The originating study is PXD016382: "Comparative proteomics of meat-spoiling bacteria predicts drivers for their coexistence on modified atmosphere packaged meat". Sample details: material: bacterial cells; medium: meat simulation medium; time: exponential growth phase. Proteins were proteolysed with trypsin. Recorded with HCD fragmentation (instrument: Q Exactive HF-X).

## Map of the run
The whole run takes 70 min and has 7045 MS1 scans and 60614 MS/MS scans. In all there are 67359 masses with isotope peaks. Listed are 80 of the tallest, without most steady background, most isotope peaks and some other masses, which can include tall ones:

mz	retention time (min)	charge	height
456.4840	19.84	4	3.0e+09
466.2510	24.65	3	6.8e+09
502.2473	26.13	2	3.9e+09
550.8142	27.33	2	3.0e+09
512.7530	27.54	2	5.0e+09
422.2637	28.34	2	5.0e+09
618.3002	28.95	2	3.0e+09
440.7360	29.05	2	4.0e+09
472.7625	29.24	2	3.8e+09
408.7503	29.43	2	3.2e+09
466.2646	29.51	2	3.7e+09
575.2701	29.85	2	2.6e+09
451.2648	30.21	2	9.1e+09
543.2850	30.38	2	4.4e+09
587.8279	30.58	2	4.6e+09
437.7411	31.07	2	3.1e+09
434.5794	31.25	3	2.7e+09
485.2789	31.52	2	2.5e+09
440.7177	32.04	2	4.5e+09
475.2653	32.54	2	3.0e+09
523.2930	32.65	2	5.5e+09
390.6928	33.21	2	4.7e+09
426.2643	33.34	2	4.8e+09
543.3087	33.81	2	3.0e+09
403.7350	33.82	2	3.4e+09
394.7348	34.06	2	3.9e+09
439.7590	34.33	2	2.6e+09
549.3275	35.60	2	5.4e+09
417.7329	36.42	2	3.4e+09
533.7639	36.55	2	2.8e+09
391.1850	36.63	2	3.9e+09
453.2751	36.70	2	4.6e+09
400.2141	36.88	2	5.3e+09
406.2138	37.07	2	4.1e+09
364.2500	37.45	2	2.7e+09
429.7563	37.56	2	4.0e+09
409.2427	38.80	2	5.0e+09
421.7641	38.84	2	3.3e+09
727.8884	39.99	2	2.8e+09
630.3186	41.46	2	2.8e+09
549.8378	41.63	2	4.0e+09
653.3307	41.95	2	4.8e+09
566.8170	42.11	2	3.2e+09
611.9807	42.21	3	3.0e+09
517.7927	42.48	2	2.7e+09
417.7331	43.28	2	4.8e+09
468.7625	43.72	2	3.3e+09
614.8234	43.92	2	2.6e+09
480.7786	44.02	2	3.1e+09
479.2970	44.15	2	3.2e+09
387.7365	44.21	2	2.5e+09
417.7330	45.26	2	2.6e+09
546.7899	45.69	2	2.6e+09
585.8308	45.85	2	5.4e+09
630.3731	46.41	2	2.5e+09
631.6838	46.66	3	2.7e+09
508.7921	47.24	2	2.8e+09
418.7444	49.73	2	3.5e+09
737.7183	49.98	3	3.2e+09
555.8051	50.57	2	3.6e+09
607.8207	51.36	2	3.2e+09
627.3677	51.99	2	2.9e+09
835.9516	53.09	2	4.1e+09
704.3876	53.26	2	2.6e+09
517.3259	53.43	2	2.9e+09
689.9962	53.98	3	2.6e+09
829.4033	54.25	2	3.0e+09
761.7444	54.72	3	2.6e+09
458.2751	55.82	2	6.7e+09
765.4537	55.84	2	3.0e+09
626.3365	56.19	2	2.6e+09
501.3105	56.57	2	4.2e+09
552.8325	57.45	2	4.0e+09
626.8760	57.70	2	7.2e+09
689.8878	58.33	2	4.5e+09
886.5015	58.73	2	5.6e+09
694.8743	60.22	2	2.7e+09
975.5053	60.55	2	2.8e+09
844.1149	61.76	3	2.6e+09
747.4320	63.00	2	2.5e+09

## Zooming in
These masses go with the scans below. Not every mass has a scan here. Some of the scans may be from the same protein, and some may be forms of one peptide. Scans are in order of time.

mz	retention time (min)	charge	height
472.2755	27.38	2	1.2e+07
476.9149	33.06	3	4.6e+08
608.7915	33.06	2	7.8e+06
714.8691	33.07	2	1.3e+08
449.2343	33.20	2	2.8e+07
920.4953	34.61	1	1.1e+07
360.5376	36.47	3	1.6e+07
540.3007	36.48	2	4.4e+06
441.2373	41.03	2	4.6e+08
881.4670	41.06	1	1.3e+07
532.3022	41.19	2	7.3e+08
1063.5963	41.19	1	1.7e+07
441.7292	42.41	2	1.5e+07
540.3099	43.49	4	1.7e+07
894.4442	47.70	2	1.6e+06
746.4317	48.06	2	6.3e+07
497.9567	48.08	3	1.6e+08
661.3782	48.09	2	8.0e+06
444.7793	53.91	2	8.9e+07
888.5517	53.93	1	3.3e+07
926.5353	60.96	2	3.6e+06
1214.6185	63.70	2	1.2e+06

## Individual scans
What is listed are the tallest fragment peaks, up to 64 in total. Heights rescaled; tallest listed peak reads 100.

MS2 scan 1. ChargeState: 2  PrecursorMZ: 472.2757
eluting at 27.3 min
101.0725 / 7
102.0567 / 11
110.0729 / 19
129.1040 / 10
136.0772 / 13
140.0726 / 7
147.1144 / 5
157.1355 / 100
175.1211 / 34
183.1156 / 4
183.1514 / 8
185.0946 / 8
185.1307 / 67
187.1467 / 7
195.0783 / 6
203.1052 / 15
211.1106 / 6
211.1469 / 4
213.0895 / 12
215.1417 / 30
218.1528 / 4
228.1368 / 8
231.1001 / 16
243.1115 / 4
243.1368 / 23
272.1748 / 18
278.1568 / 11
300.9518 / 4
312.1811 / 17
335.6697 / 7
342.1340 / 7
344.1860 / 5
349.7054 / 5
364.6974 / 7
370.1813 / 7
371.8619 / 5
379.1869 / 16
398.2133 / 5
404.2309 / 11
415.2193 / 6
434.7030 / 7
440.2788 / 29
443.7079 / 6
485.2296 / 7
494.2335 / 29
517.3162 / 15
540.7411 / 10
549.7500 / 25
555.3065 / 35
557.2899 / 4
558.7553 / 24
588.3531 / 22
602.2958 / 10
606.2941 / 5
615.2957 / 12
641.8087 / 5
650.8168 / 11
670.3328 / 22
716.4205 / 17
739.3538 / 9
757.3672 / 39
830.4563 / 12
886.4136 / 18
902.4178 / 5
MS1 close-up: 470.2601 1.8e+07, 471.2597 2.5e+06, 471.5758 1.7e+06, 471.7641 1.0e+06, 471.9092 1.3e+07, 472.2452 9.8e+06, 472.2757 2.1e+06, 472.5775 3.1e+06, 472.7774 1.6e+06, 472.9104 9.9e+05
Ions assigned: 101.0725 -> imm(Q), 175.1211 -> y1, 211.1106 -> b2-17, 228.1368 -> b2, 349.7054 -> y6-18^2, 404.2309 -> y3, 517.3162 -> y4, 588.3531 -> y5, 716.4205 -> y6, 830.4563 -> y7
Call: INQALTQR (fairly high)

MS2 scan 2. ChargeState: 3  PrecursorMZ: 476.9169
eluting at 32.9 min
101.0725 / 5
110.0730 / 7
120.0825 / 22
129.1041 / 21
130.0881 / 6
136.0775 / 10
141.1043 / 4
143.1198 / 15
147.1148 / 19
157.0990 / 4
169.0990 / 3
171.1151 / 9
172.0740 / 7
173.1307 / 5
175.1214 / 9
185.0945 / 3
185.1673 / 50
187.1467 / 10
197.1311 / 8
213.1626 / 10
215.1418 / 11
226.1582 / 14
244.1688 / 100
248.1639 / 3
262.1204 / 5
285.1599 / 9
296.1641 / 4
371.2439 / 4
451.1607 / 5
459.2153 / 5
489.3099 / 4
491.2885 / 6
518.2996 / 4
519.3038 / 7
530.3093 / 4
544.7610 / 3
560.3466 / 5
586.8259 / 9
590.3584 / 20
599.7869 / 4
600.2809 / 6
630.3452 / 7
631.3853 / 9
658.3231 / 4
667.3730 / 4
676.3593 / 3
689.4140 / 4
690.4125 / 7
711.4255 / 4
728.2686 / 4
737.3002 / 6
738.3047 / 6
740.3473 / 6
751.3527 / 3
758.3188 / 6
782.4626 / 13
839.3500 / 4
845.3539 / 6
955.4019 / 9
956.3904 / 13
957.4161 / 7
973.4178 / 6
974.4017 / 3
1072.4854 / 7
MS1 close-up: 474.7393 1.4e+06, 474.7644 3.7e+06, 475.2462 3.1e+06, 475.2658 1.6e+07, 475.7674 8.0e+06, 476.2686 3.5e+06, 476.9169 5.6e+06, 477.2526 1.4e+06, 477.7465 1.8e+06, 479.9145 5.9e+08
Ions assigned: 101.0725 -> imm(Q), 110.0730 -> imm(H), 129.1041 -> y1-18, 130.0881 -> y1-17, 136.0775 -> imm(Y), 147.1148 -> y1, 185.1673 -> a2, 213.1626 -> b2, 226.1582 -> y2-18, 244.1688 -> y2, 544.7610 -> y9^2, 599.7869 -> y10-18^2, 600.2809 -> y10-17^2, 658.3231 -> y11^2
Call: LVQSHDYNLDPK (fairly high)

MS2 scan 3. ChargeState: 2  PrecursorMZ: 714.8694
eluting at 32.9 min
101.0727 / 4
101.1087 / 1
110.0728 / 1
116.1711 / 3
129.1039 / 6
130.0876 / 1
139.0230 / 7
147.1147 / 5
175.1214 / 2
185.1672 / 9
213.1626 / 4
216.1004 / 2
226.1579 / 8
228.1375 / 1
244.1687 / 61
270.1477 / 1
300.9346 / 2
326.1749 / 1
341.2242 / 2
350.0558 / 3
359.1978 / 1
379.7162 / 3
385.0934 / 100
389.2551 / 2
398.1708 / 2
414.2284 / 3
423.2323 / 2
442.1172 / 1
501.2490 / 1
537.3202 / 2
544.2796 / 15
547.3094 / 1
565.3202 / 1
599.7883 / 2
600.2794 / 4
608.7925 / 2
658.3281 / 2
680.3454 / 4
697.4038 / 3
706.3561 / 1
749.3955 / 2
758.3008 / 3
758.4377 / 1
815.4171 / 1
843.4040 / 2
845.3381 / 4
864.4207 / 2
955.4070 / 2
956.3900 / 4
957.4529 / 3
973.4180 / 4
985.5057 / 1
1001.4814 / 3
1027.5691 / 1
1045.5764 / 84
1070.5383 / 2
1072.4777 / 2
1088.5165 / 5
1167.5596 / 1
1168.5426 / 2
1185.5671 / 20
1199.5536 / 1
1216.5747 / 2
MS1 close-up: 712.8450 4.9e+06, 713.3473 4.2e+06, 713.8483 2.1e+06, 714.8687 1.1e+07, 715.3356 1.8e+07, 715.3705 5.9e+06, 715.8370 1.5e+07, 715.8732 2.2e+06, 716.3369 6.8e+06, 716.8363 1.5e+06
The same neutral mass as scan 2, at another charge and at about the same time. Shared peaks include that scan's b2, y1, y2 and y11^2.
Ions assigned: 101.0727 -> imm(Q), 101.1087 -> imm(K), 110.0728 -> imm(H), 129.1039 -> y1-18, 130.0876 -> y1-17, 147.1147 -> y1, 185.1672 -> a2, 213.1626 -> b2, 226.1579 -> y2-18, 244.1687 -> y2, 326.1749 -> internal-LDP, 341.2242 -> b3, 359.1978 -> y3, 501.2490 -> y8^2, 537.3202 -> a5, 547.3094 -> b5-18, 565.3202 -> b5, 599.7883 -> y10-18^2, 600.2794 -> y10-17^2, 608.7925 -> y10^2, 658.3281 -> y11^2, 680.3454 -> b6, 706.3561 -> prec-17^2, 749.3955 -> y6, 815.4171 -> a7, 843.4040 -> b7, 864.4207 -> y7, 957.4529 -> b8, 1001.4814 -> y8, 1070.5383 -> b9, 1088.5165 -> y9, 1167.5596 -> b10-18, 1168.5426 -> b10-17, 1185.5671 -> b10, 1199.5536 -> y10-17, 1216.5747 -> y10
Call: LVQSHDYNLDPK (high)

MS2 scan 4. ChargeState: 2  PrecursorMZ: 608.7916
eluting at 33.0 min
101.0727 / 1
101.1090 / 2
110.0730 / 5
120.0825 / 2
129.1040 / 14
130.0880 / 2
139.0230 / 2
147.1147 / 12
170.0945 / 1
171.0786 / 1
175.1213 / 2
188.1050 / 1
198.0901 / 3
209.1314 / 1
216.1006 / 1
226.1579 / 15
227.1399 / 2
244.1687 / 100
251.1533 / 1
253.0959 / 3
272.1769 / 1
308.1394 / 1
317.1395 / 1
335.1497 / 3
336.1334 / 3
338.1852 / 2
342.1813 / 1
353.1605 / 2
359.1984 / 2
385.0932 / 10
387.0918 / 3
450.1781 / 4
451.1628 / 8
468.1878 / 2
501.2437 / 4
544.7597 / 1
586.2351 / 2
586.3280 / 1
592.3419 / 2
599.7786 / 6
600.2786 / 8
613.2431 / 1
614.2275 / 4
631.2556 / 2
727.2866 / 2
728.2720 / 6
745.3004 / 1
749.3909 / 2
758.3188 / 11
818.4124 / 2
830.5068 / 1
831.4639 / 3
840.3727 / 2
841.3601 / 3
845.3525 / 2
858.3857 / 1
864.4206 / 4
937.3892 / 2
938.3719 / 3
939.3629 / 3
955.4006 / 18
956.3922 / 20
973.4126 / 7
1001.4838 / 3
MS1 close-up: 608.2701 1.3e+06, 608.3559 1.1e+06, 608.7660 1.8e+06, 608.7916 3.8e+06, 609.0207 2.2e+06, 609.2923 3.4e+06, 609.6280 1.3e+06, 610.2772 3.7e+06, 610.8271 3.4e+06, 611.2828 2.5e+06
Relative to scan 3, this peptide measures about 212.16 Da lighter. The two peak together, so the shorter may have broken off the longer in the ion source. The peaks in common include scan 3's y1, y2, y3, y6, y7, y8 and y8^2. Shifted by that mass: scan 3's b5 to 353.1605 (b3 here), b6 to 468.1878 (b4 here), b7 to 631.2556 (b5 here), b8 to 745.3004 (b6 here), b9 to 858.3857 (b7 here).
Ions assigned: 101.0727 -> a1, 101.1090 -> imm(K), 110.0730 -> imm(H), 129.1040 -> y1-18, 130.0880 -> y1-17, 147.1147 -> y1, 188.1050 -> a2, 198.0901 -> b2-18, 216.1006 -> b2, 226.1579 -> y2-18, 227.1399 -> y2-17, 244.1687 -> y2, 253.0959 -> internal-HD, 335.1497 -> b3-18, 336.1334 -> b3-17, 353.1605 -> b3, 359.1984 -> y3, 450.1781 -> b4-18, 451.1628 -> b4-17, 468.1878 -> b4, 501.2437 -> y8^2, 544.7597 -> y9^2, 586.3280 -> y5, 600.2786 -> prec-17^2, 613.2431 -> b5-18, 614.2275 -> b5-17, 631.2556 -> b5, 727.2866 -> b6-18, 728.2720 -> b6-17, 745.3004 -> b6, 749.3909 -> y6, 840.3727 -> b7-18, 841.3601 -> b7-17, 858.3857 -> b7, 864.4206 -> y7, 955.4006 -> b8-18, 956.3922 -> b8-17, 973.4126 -> b8, 1001.4838 -> y8
Call: QSHDYNLDPK (high)

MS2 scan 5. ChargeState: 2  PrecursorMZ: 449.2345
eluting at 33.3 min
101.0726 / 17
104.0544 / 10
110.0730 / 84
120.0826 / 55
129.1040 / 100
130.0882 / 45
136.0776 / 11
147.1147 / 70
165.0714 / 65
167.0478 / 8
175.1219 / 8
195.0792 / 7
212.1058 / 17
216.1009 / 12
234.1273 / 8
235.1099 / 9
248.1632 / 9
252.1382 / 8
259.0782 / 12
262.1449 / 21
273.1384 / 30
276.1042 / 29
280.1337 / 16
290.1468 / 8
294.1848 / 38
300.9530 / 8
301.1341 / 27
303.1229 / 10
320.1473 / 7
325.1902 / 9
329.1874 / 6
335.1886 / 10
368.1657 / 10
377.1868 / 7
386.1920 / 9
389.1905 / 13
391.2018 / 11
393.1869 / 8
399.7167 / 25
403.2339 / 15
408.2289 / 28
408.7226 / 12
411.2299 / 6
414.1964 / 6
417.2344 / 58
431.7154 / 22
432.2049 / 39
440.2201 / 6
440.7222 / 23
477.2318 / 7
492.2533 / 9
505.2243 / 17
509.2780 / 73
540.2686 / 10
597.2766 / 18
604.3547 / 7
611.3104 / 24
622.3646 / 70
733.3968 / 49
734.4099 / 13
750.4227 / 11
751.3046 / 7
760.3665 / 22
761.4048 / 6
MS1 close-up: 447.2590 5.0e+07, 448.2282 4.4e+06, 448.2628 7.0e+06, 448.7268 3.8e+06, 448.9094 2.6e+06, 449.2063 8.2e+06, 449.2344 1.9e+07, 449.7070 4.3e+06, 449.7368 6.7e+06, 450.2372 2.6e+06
Ions assigned: 101.0726 -> imm(Q), 104.0544 -> imm(M), 120.0826 -> imm(F), 129.1040 -> y1-18, 130.0882 -> y1-17, 147.1147 -> y1, 212.1058 -> b2-64, 259.0782 -> b2-17, 276.1042 -> b2, 294.1848 -> y2, 325.1902 -> b3-64, 329.1874 -> internal-LTN, 389.1905 -> b3, 391.2018 -> y3-17, 408.2289 -> y3, 417.2344 -> prec-64^2, 440.7222 -> prec-17^2, 492.2533 -> y4-17, 509.2780 -> y4, 604.3547 -> y5-18, 622.3646 -> y5, 733.3968 -> y6-17, 750.4227 -> y6
Call: M[Oxidation]QLTNFK (high)

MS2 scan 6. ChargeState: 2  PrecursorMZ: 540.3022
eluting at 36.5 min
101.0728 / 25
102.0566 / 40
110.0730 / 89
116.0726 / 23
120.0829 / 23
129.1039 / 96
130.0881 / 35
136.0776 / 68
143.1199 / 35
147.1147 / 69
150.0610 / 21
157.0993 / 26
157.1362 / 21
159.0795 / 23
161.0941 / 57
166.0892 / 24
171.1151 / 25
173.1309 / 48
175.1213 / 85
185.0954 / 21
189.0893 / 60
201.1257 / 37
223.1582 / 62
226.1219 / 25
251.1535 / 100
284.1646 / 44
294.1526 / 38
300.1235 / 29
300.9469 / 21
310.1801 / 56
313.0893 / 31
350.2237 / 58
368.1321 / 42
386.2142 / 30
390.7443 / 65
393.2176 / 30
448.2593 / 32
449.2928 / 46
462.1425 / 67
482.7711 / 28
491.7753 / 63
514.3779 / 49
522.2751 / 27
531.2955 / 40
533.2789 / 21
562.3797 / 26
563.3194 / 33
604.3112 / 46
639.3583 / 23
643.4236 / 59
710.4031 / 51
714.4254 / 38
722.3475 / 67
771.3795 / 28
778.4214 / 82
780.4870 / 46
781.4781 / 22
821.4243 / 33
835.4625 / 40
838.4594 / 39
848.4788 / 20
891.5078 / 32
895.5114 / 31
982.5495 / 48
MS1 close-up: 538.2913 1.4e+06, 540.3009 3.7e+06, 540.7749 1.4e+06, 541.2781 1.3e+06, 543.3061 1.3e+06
Ions assigned: 101.0728 -> imm(Q), 129.1039 -> y1-18, 130.0881 -> y1-17, 147.1147 -> y1, 161.0941 -> a2, 189.0893 -> b2, 284.1646 -> b3-18, 294.1526 -> y2, 393.2176 -> y3, 531.2955 -> prec-18^2, 714.4254 -> y7-64, 778.4214 -> y7, 891.5078 -> y8
Call: TSLSQGIVM[Oxidation]K (fairly high)

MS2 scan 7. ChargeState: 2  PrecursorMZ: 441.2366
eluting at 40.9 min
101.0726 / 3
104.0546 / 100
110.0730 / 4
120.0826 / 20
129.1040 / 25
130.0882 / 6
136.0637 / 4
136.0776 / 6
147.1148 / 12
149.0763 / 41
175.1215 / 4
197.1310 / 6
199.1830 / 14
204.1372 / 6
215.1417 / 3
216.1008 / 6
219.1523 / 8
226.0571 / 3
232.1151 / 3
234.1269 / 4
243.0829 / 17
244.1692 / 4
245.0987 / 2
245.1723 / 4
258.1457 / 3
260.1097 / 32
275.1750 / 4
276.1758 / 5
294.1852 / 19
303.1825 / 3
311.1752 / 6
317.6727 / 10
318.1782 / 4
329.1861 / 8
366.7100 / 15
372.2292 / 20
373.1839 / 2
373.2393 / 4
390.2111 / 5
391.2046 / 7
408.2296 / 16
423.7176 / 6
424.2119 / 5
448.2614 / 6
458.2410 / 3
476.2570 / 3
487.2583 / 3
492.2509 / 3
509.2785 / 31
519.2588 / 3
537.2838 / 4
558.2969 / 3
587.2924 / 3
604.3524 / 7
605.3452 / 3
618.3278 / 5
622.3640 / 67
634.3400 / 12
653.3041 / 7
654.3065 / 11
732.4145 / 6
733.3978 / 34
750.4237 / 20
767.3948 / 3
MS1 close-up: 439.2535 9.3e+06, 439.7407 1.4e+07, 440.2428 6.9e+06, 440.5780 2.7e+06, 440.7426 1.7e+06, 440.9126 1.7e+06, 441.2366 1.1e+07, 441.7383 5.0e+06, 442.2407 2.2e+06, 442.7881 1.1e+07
Relative to scan 5, this peptide measures about 16.00 Da lighter. The peaks in common include scan 5's y1, y2, y3, y4, y5 and y6. Shifted by that mass: scan 5's b2 to 260.1097.
Ions assigned: 101.0726 -> imm(Q), 104.0546 -> imm(M), 120.0826 -> imm(F), 129.1040 -> y1-18, 130.0882 -> y1-17, 147.1148 -> y1, 197.1310 -> internal-LT-18, 215.1417 -> internal-LT, 216.1008 -> internal-TN, 232.1151 -> a2, 243.0829 -> b2-17, 260.1097 -> b2, 276.1758 -> y2-18, 294.1852 -> y2, 311.1752 -> internal-LTN-18, 329.1861 -> internal-LTN, 366.7100 -> y6-18^2, 391.2046 -> y3-17, 408.2296 -> y3, 476.2570 -> internal-LTNF, 492.2509 -> y4-17, 509.2785 -> y4, 604.3524 -> y5-18, 622.3640 -> y5, 732.4145 -> y6-18, 733.3978 -> y6-17, 750.4237 -> y6
Call: MQLTNFK (high)
Looks chimeric with: IKYPM[Oxidation]LADPAGK, charge 3, m/z 440.58; its peaks: 204.1372 -> y2, 275.1750 -> y3, 372.2292 -> y4, 487.2583 -> y5, 558.2969 -> y6

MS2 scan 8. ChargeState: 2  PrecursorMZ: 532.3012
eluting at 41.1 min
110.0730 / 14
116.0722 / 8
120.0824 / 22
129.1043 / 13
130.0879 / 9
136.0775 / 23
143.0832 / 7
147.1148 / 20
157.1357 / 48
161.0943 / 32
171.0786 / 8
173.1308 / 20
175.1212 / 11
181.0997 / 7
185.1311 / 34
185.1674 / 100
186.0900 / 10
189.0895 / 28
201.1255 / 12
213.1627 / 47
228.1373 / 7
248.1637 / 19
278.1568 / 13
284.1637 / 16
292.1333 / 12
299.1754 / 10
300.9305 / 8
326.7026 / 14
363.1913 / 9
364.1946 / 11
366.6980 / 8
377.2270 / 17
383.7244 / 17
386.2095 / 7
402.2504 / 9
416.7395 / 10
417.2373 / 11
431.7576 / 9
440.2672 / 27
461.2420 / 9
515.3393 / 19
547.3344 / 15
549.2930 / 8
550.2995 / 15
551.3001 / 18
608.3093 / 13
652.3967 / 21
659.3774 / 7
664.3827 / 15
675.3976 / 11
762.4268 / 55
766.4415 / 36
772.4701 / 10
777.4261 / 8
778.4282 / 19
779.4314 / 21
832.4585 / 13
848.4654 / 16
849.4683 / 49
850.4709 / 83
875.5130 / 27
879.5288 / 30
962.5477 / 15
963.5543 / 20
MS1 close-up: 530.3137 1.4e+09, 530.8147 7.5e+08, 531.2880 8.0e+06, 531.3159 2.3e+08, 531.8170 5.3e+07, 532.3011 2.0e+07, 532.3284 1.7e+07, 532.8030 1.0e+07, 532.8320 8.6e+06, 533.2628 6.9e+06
Relative to scan 6, the neutral mass is about 16.00 Da lighter. Recurring here: that scan's b2 and y1. Shifted by that mass: scan 6's y2 to 278.1568, y7 to 762.4268, y8 to 875.5130.
Ions assigned: 129.1043 -> y1-18, 130.0879 -> y1-17, 147.1148 -> y1, 161.0943 -> a2, 171.0786 -> b2-18, 189.0895 -> b2, 278.1568 -> y2, 284.1637 -> b3-18, 299.1754 -> internal-QGI, 377.2270 -> y3, 386.2095 -> internal-LSQG, 547.3344 -> y5, 675.3976 -> y6, 762.4268 -> y7, 875.5130 -> y8, 962.5477 -> y9
Call: TSLSQGIVMK (high)

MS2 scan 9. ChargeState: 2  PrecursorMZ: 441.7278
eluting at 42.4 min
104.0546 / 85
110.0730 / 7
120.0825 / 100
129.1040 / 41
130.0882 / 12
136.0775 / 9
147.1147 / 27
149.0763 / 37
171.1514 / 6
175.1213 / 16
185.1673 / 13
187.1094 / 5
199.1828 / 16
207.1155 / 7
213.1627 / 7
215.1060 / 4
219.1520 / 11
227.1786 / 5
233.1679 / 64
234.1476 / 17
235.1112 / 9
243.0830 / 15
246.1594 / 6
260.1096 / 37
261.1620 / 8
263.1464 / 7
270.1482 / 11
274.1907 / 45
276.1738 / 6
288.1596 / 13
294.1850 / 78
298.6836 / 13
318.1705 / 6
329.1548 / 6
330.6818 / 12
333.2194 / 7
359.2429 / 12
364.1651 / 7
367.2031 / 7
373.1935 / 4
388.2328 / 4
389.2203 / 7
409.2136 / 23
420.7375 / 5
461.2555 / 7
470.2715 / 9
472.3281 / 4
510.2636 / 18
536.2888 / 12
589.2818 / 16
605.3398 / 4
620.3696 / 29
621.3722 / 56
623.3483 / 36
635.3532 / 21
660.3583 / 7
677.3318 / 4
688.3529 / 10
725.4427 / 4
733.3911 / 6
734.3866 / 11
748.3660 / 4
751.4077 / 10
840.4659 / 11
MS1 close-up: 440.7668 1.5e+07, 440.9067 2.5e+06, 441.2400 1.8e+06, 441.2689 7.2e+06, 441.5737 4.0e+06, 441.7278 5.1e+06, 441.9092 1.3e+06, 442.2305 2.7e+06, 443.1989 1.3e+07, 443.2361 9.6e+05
Against scan 7, the neutral mass is about 0.98 Da heavier. The peaks in common include scan 7's b2, y1 and y2. Moved by the same mass: scan 7's y3 to 409.2136, y4 to 510.2636, y5 to 623.3483, y6 to 751.4077.
Ions assigned: 104.0546 -> imm(M), 120.0825 -> imm(F), 129.1040 -> y1-18, 130.0882 -> y1-17, 147.1147 -> y1, 243.0830 -> b2-17, 260.1096 -> b2, 276.1738 -> y2-18, 294.1850 -> y2, 367.2031 -> y6-18^2, 373.1935 -> b3, 409.2136 -> y3, 510.2636 -> y4, 605.3398 -> y5-18, 623.3483 -> y5, 733.3911 -> y6-18, 734.3866 -> y6-17, 751.4077 -> y6
Call: MQLTN[Deamidated]FK (high)

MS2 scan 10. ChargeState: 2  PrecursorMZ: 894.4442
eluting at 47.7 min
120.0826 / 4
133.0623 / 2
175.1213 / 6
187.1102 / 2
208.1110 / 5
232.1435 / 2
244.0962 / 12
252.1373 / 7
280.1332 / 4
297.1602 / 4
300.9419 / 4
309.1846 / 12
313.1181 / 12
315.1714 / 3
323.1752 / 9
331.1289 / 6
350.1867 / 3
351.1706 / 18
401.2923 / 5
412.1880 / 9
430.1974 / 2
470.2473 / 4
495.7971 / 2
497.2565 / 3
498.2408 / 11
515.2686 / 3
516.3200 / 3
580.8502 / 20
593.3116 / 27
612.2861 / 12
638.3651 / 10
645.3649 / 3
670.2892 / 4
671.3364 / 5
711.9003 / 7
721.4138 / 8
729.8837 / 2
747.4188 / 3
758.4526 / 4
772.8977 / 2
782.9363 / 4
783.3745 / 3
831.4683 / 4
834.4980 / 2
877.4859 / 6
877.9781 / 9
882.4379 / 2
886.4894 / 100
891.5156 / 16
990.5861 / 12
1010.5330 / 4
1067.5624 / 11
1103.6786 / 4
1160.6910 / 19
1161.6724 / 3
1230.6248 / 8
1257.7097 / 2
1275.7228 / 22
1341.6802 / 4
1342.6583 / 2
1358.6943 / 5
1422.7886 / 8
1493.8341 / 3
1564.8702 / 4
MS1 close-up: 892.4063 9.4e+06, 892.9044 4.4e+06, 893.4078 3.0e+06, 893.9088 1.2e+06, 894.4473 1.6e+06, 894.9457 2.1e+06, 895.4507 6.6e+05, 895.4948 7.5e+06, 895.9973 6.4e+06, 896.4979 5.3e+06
Ions assigned: 175.1213 -> y1, 244.0962 -> b2, 297.1602 -> internal-QSV-18, 313.1181 -> b3-18, 315.1714 -> internal-QSV, 331.1289 -> b3, 401.2923 -> y3, 412.1880 -> b4-18, 430.1974 -> b4, 497.2565 -> y8-17^2, 516.3200 -> y4, 645.3649 -> y5, 671.3364 -> y11-17^2, 758.4526 -> y6, 772.8977 -> y13^2, 1010.5330 -> y8, 1067.5624 -> y9, 1230.6248 -> y10, 1358.6943 -> y11
Call: DQSVQYGN[Deamidated]HIEDLIR (fairly high)

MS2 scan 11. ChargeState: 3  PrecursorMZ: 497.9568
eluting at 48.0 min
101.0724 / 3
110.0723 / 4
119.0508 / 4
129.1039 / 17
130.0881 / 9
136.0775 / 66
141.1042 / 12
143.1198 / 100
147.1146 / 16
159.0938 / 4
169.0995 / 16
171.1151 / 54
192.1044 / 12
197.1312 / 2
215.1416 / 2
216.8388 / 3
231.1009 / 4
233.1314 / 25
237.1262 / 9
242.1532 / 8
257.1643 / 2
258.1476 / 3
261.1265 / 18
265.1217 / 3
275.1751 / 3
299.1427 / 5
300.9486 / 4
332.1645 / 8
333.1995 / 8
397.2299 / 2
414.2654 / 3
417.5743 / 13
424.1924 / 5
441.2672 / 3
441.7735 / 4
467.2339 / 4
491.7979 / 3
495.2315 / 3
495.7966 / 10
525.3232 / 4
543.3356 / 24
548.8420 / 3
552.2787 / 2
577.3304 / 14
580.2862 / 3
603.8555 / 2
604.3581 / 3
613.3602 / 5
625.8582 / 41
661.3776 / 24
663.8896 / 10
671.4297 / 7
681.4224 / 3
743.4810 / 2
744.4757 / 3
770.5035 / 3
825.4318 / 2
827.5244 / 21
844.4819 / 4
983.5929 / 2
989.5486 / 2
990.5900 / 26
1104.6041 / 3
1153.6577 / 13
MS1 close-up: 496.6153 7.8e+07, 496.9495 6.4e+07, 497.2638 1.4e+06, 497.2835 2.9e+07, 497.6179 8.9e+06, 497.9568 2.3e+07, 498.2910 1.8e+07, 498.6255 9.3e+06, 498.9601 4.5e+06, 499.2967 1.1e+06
Ions assigned: 129.1039 -> y1-18, 130.0881 -> y1-17, 136.0775 -> imm(Y), 141.1042 -> internal-AP-28, 143.1198 -> a2, 147.1146 -> y1, 159.0938 -> imm(W), 169.0995 -> internal-AP, 171.1151 -> b2, 233.1314 -> internal-PY-28, 242.1532 -> b3, 261.1265 -> internal-PY, 332.1645 -> internal-APY, 333.1995 -> y2, 397.2299 -> internal-PLW, 414.2654 -> y7^2, 417.5743 -> y10^3, 424.1924 -> internal-PYY, 495.2315 -> internal-APYY, 495.7966 -> y8^2, 525.3232 -> y4-18, 543.3356 -> y4, 577.3304 -> y9^2, 580.2862 -> internal-PYYGV, 625.8582 -> y10^2, 661.3776 -> y11^2, 671.4297 -> y5, 770.5035 -> y6, 827.5244 -> y7, 990.5900 -> y8, 1153.6577 -> y9
Call: AVAPYYGVKPLWK (high)

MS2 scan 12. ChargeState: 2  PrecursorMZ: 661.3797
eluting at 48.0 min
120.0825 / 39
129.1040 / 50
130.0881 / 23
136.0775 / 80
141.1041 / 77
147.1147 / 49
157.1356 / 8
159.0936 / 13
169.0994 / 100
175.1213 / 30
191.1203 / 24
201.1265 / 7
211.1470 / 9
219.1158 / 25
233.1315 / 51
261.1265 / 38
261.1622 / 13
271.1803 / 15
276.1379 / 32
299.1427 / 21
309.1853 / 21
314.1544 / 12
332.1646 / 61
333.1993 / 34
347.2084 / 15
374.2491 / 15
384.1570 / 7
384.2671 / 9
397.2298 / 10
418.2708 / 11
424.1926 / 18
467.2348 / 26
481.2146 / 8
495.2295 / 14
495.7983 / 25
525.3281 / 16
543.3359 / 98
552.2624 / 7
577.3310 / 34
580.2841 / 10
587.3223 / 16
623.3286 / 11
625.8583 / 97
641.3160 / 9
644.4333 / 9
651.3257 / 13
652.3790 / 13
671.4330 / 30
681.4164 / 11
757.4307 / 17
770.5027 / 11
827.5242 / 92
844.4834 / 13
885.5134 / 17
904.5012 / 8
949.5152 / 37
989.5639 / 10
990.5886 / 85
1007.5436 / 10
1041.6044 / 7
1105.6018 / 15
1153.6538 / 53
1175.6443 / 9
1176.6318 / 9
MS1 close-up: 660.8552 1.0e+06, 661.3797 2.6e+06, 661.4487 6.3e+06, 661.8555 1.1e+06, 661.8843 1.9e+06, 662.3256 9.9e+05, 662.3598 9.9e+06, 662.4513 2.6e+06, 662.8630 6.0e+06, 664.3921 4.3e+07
Relative to scan 11, the neutral mass is about 170.10 Da lighter. The two peak together, so the shorter may have broken off the longer in the ion source. Recurring here: scan 11's y5, y6, y7, y8, y8^2, y9, y9^2 and y10^2.
Ions assigned: 129.1040 -> y1-18, 130.0881 -> y1-17, 136.0775 -> imm(Y), 141.1041 -> a2, 147.1147 -> y1, 159.0936 -> imm(W), 169.0994 -> b2, 211.1470 -> internal-PL, 233.1315 -> internal-PY-28, 261.1265 -> internal-PY, 314.1544 -> b3-18, 332.1646 -> b3, 333.1993 -> y2, 384.1570 -> internal-YYG, 397.2298 -> internal-PLW, 424.1926 -> internal-PYY, 467.2348 -> a4, 481.2146 -> internal-PYYG, 495.2295 -> b4, 495.7983 -> y8^2, 525.3281 -> y4-18, 543.3359 -> y4, 577.3310 -> y9^2, 580.2841 -> internal-PYYGV, 623.3286 -> a6, 625.8583 -> y10^2, 651.3257 -> b6, 671.4330 -> y5, 770.5027 -> y6, 827.5242 -> y7, 989.5639 -> b9, 990.5886 -> y8, 1153.6538 -> y9, 1175.6443 -> b10
Call: APYYGVKPLWK (high)

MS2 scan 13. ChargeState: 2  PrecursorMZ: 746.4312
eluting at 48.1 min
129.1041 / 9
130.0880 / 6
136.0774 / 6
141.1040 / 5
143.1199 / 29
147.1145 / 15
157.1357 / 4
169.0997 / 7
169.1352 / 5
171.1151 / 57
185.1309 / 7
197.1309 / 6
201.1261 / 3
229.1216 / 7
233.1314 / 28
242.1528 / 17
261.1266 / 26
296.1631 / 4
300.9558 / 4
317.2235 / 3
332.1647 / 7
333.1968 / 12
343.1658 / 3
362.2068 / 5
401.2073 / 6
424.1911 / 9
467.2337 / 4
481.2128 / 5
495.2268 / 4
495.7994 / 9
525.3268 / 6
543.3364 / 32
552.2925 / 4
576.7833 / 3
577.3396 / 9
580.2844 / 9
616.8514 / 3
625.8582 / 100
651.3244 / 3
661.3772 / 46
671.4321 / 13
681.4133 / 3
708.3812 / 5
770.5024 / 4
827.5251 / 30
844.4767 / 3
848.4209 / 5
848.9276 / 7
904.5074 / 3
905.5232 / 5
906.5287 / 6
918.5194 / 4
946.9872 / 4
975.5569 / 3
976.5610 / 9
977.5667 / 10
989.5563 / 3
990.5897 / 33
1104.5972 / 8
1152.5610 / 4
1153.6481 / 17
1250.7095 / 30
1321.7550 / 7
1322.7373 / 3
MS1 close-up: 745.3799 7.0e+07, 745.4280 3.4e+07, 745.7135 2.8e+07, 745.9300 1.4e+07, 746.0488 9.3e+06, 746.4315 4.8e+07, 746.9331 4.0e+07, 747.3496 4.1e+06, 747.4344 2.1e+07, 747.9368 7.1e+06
The same neutral mass as scan 11, at another charge and at about the same time. Recurring here: scan 11's y5, y6, y7, y8, y8^2, y9, y10^2 and y11^2.
Ions assigned: 129.1041 -> y1-18, 130.0880 -> y1-17, 136.0774 -> imm(Y), 141.1040 -> internal-AP-28, 143.1199 -> a2, 147.1145 -> y1, 169.0997 -> internal-AP, 171.1151 -> b2, 233.1314 -> internal-PY-28, 242.1528 -> b3, 261.1266 -> internal-PY, 332.1647 -> internal-APY, 333.1968 -> y2, 424.1911 -> internal-PYY, 481.2128 -> internal-PYYG, 495.2268 -> internal-APYY, 495.7994 -> y8^2, 525.3268 -> y4-18, 543.3364 -> y4, 580.2844 -> internal-PYYGV, 625.8582 -> y10^2, 661.3772 -> y11^2, 671.4321 -> y5, 708.3812 -> internal-PYYGVK, 770.5024 -> y6, 827.5251 -> y7, 990.5897 -> y8, 1153.6481 -> y9, 1250.7095 -> y10, 1321.7550 -> y11
Call: AVAPYYGVKPLWK (high)

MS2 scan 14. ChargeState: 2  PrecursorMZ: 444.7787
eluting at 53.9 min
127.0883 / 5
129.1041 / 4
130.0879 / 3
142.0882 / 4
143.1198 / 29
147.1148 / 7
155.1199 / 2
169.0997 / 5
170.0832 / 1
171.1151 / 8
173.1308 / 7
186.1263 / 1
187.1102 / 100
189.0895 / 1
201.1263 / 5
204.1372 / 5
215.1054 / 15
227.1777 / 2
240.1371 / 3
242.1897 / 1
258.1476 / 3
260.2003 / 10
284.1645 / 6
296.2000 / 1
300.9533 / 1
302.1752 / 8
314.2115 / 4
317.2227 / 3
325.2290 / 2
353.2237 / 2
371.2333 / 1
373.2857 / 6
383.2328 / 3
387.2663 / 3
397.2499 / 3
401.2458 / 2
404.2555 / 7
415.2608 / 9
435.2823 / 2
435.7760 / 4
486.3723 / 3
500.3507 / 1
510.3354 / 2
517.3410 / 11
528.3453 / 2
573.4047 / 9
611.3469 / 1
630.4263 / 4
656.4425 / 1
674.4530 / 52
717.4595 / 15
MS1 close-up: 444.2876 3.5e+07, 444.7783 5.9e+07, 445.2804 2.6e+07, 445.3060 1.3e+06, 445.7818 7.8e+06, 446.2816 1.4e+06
Ions assigned: 129.1041 -> y1-18, 130.0879 -> y1-17, 147.1148 -> y1, 173.1308 -> internal-VT-28, 187.1102 -> a2, 189.0895 -> internal-TS, 201.1263 -> internal-VT, 215.1054 -> b2, 227.1777 -> internal-LL, 242.1897 -> y2-18, 260.2003 -> y2, 284.1645 -> internal-TSL-18, 296.2000 -> internal-SLL-18, 302.1752 -> internal-TSL, 314.2115 -> internal-SLL, 373.2857 -> y3, 387.2663 -> y7^2, 401.2458 -> internal-VTSL, 415.2608 -> internal-TSLL, 435.7760 -> prec-18^2, 486.3723 -> y4, 573.4047 -> y5, 611.3469 -> b6-18, 656.4425 -> y6-18, 674.4530 -> y6
Call: DVTSLLLK (high)

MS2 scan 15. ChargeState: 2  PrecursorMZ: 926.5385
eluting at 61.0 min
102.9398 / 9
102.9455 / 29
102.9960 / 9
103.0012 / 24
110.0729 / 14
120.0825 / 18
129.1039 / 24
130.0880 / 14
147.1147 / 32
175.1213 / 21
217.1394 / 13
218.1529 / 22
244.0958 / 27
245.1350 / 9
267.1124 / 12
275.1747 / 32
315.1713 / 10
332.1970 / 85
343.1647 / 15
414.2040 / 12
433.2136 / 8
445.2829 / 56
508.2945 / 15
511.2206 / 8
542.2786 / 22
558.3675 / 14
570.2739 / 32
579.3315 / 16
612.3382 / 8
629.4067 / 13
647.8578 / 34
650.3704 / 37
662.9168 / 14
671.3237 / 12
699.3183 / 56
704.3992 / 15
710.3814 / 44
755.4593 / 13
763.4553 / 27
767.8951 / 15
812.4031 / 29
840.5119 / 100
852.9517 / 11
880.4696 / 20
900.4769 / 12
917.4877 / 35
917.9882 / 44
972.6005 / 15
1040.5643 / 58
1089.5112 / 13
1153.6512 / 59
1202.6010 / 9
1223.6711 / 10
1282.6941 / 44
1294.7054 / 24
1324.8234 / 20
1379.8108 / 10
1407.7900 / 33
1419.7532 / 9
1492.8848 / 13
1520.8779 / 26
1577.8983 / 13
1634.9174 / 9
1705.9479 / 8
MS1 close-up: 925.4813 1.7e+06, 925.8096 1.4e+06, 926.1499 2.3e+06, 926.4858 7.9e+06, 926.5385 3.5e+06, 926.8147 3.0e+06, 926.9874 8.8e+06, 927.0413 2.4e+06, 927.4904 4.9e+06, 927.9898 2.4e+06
Ions assigned: no assignments
Call: unidentified

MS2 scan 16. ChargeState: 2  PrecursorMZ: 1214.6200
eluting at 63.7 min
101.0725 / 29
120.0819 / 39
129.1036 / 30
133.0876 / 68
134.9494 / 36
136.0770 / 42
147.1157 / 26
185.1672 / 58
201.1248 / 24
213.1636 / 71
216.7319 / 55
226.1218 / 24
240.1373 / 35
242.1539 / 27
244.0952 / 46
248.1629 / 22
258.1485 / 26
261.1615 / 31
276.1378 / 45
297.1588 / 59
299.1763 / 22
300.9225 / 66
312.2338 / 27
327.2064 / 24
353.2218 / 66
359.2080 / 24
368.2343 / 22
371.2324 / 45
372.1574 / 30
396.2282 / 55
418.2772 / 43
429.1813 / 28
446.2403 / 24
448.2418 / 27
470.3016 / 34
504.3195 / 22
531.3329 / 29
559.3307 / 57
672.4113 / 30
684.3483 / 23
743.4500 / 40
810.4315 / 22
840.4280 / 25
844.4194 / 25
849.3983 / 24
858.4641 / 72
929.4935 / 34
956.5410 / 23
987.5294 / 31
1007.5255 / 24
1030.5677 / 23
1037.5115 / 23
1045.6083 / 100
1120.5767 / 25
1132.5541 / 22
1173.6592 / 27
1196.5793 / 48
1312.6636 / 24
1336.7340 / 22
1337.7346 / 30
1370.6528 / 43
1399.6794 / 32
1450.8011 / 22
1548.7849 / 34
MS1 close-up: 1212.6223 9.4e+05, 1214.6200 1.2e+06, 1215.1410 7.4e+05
Ions assigned: no assignments
Call: unassigned

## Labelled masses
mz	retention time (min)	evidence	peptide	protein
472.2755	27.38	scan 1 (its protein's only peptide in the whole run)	INQALTQR	DUF3021 domain-containing protein (A0ABM9V6Q4) (rests on one peptide)
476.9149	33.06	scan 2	LVQSHDYNLDPK	Uncharacterized protein (A0ABM9V6P6)
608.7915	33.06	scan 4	QSHDYNLDPK	Uncharacterized protein (A0ABM9V6P6)
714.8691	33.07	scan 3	LVQSHDYNLDPK	Uncharacterized protein (A0ABM9V6P6)
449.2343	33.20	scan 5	M[Oxidation]QLTNFK	Uncharacterized protein (A0ABM9V6P6)
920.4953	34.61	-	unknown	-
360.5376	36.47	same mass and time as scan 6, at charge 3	TSLSQGIVM[Oxidation]K	a variant or close relative of Uncharacterized protein (A0ABM9V6P6)
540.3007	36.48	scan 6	TSLSQGIVM[Oxidation]K	a variant or close relative of Uncharacterized protein (A0ABM9V6P6)
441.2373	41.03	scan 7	MQLTNFK	Uncharacterized protein (A0ABM9V6P6)
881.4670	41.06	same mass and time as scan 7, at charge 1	MQLTNFK	Uncharacterized protein (A0ABM9V6P6)
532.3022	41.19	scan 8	TSLSQGIVMK	a variant or close relative of Uncharacterized protein (A0ABM9V6P6)
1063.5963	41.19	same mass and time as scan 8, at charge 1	TSLSQGIVMK	a variant or close relative of Uncharacterized protein (A0ABM9V6P6)
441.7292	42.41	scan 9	MQLTN[Deamidated]FK	Uncharacterized protein (A0ABM9V6P6)
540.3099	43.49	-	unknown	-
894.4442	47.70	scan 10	DQSVQYGN[Deamidated]HIEDLIR	rbfA
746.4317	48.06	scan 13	AVAPYYGVKPLWK	Uncharacterized protein (A0ABM9V6P6)
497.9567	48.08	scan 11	AVAPYYGVKPLWK	Uncharacterized protein (A0ABM9V6P6)
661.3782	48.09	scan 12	APYYGVKPLWK	Uncharacterized protein (A0ABM9V6P6)
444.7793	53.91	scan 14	DVTSLLLK	rbfA
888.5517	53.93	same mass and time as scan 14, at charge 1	DVTSLLLK	rbfA
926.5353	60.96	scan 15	unknown	-
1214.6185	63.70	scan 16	unknown	-

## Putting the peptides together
- Scans 2, 3, 4, 5, 6, 7, 8, 9, 11, 12 and 13: 6 peptides of Uncharacterized protein (C122C_1073, A0ABM9V6P6) or of its close relatives.
- Scans 10 and 14: 2 peptides of Ribosome-binding factor A (rbfA, A0A9Q3SW52). These scans cover residues 17-24 and 97-111 of its 117 residues.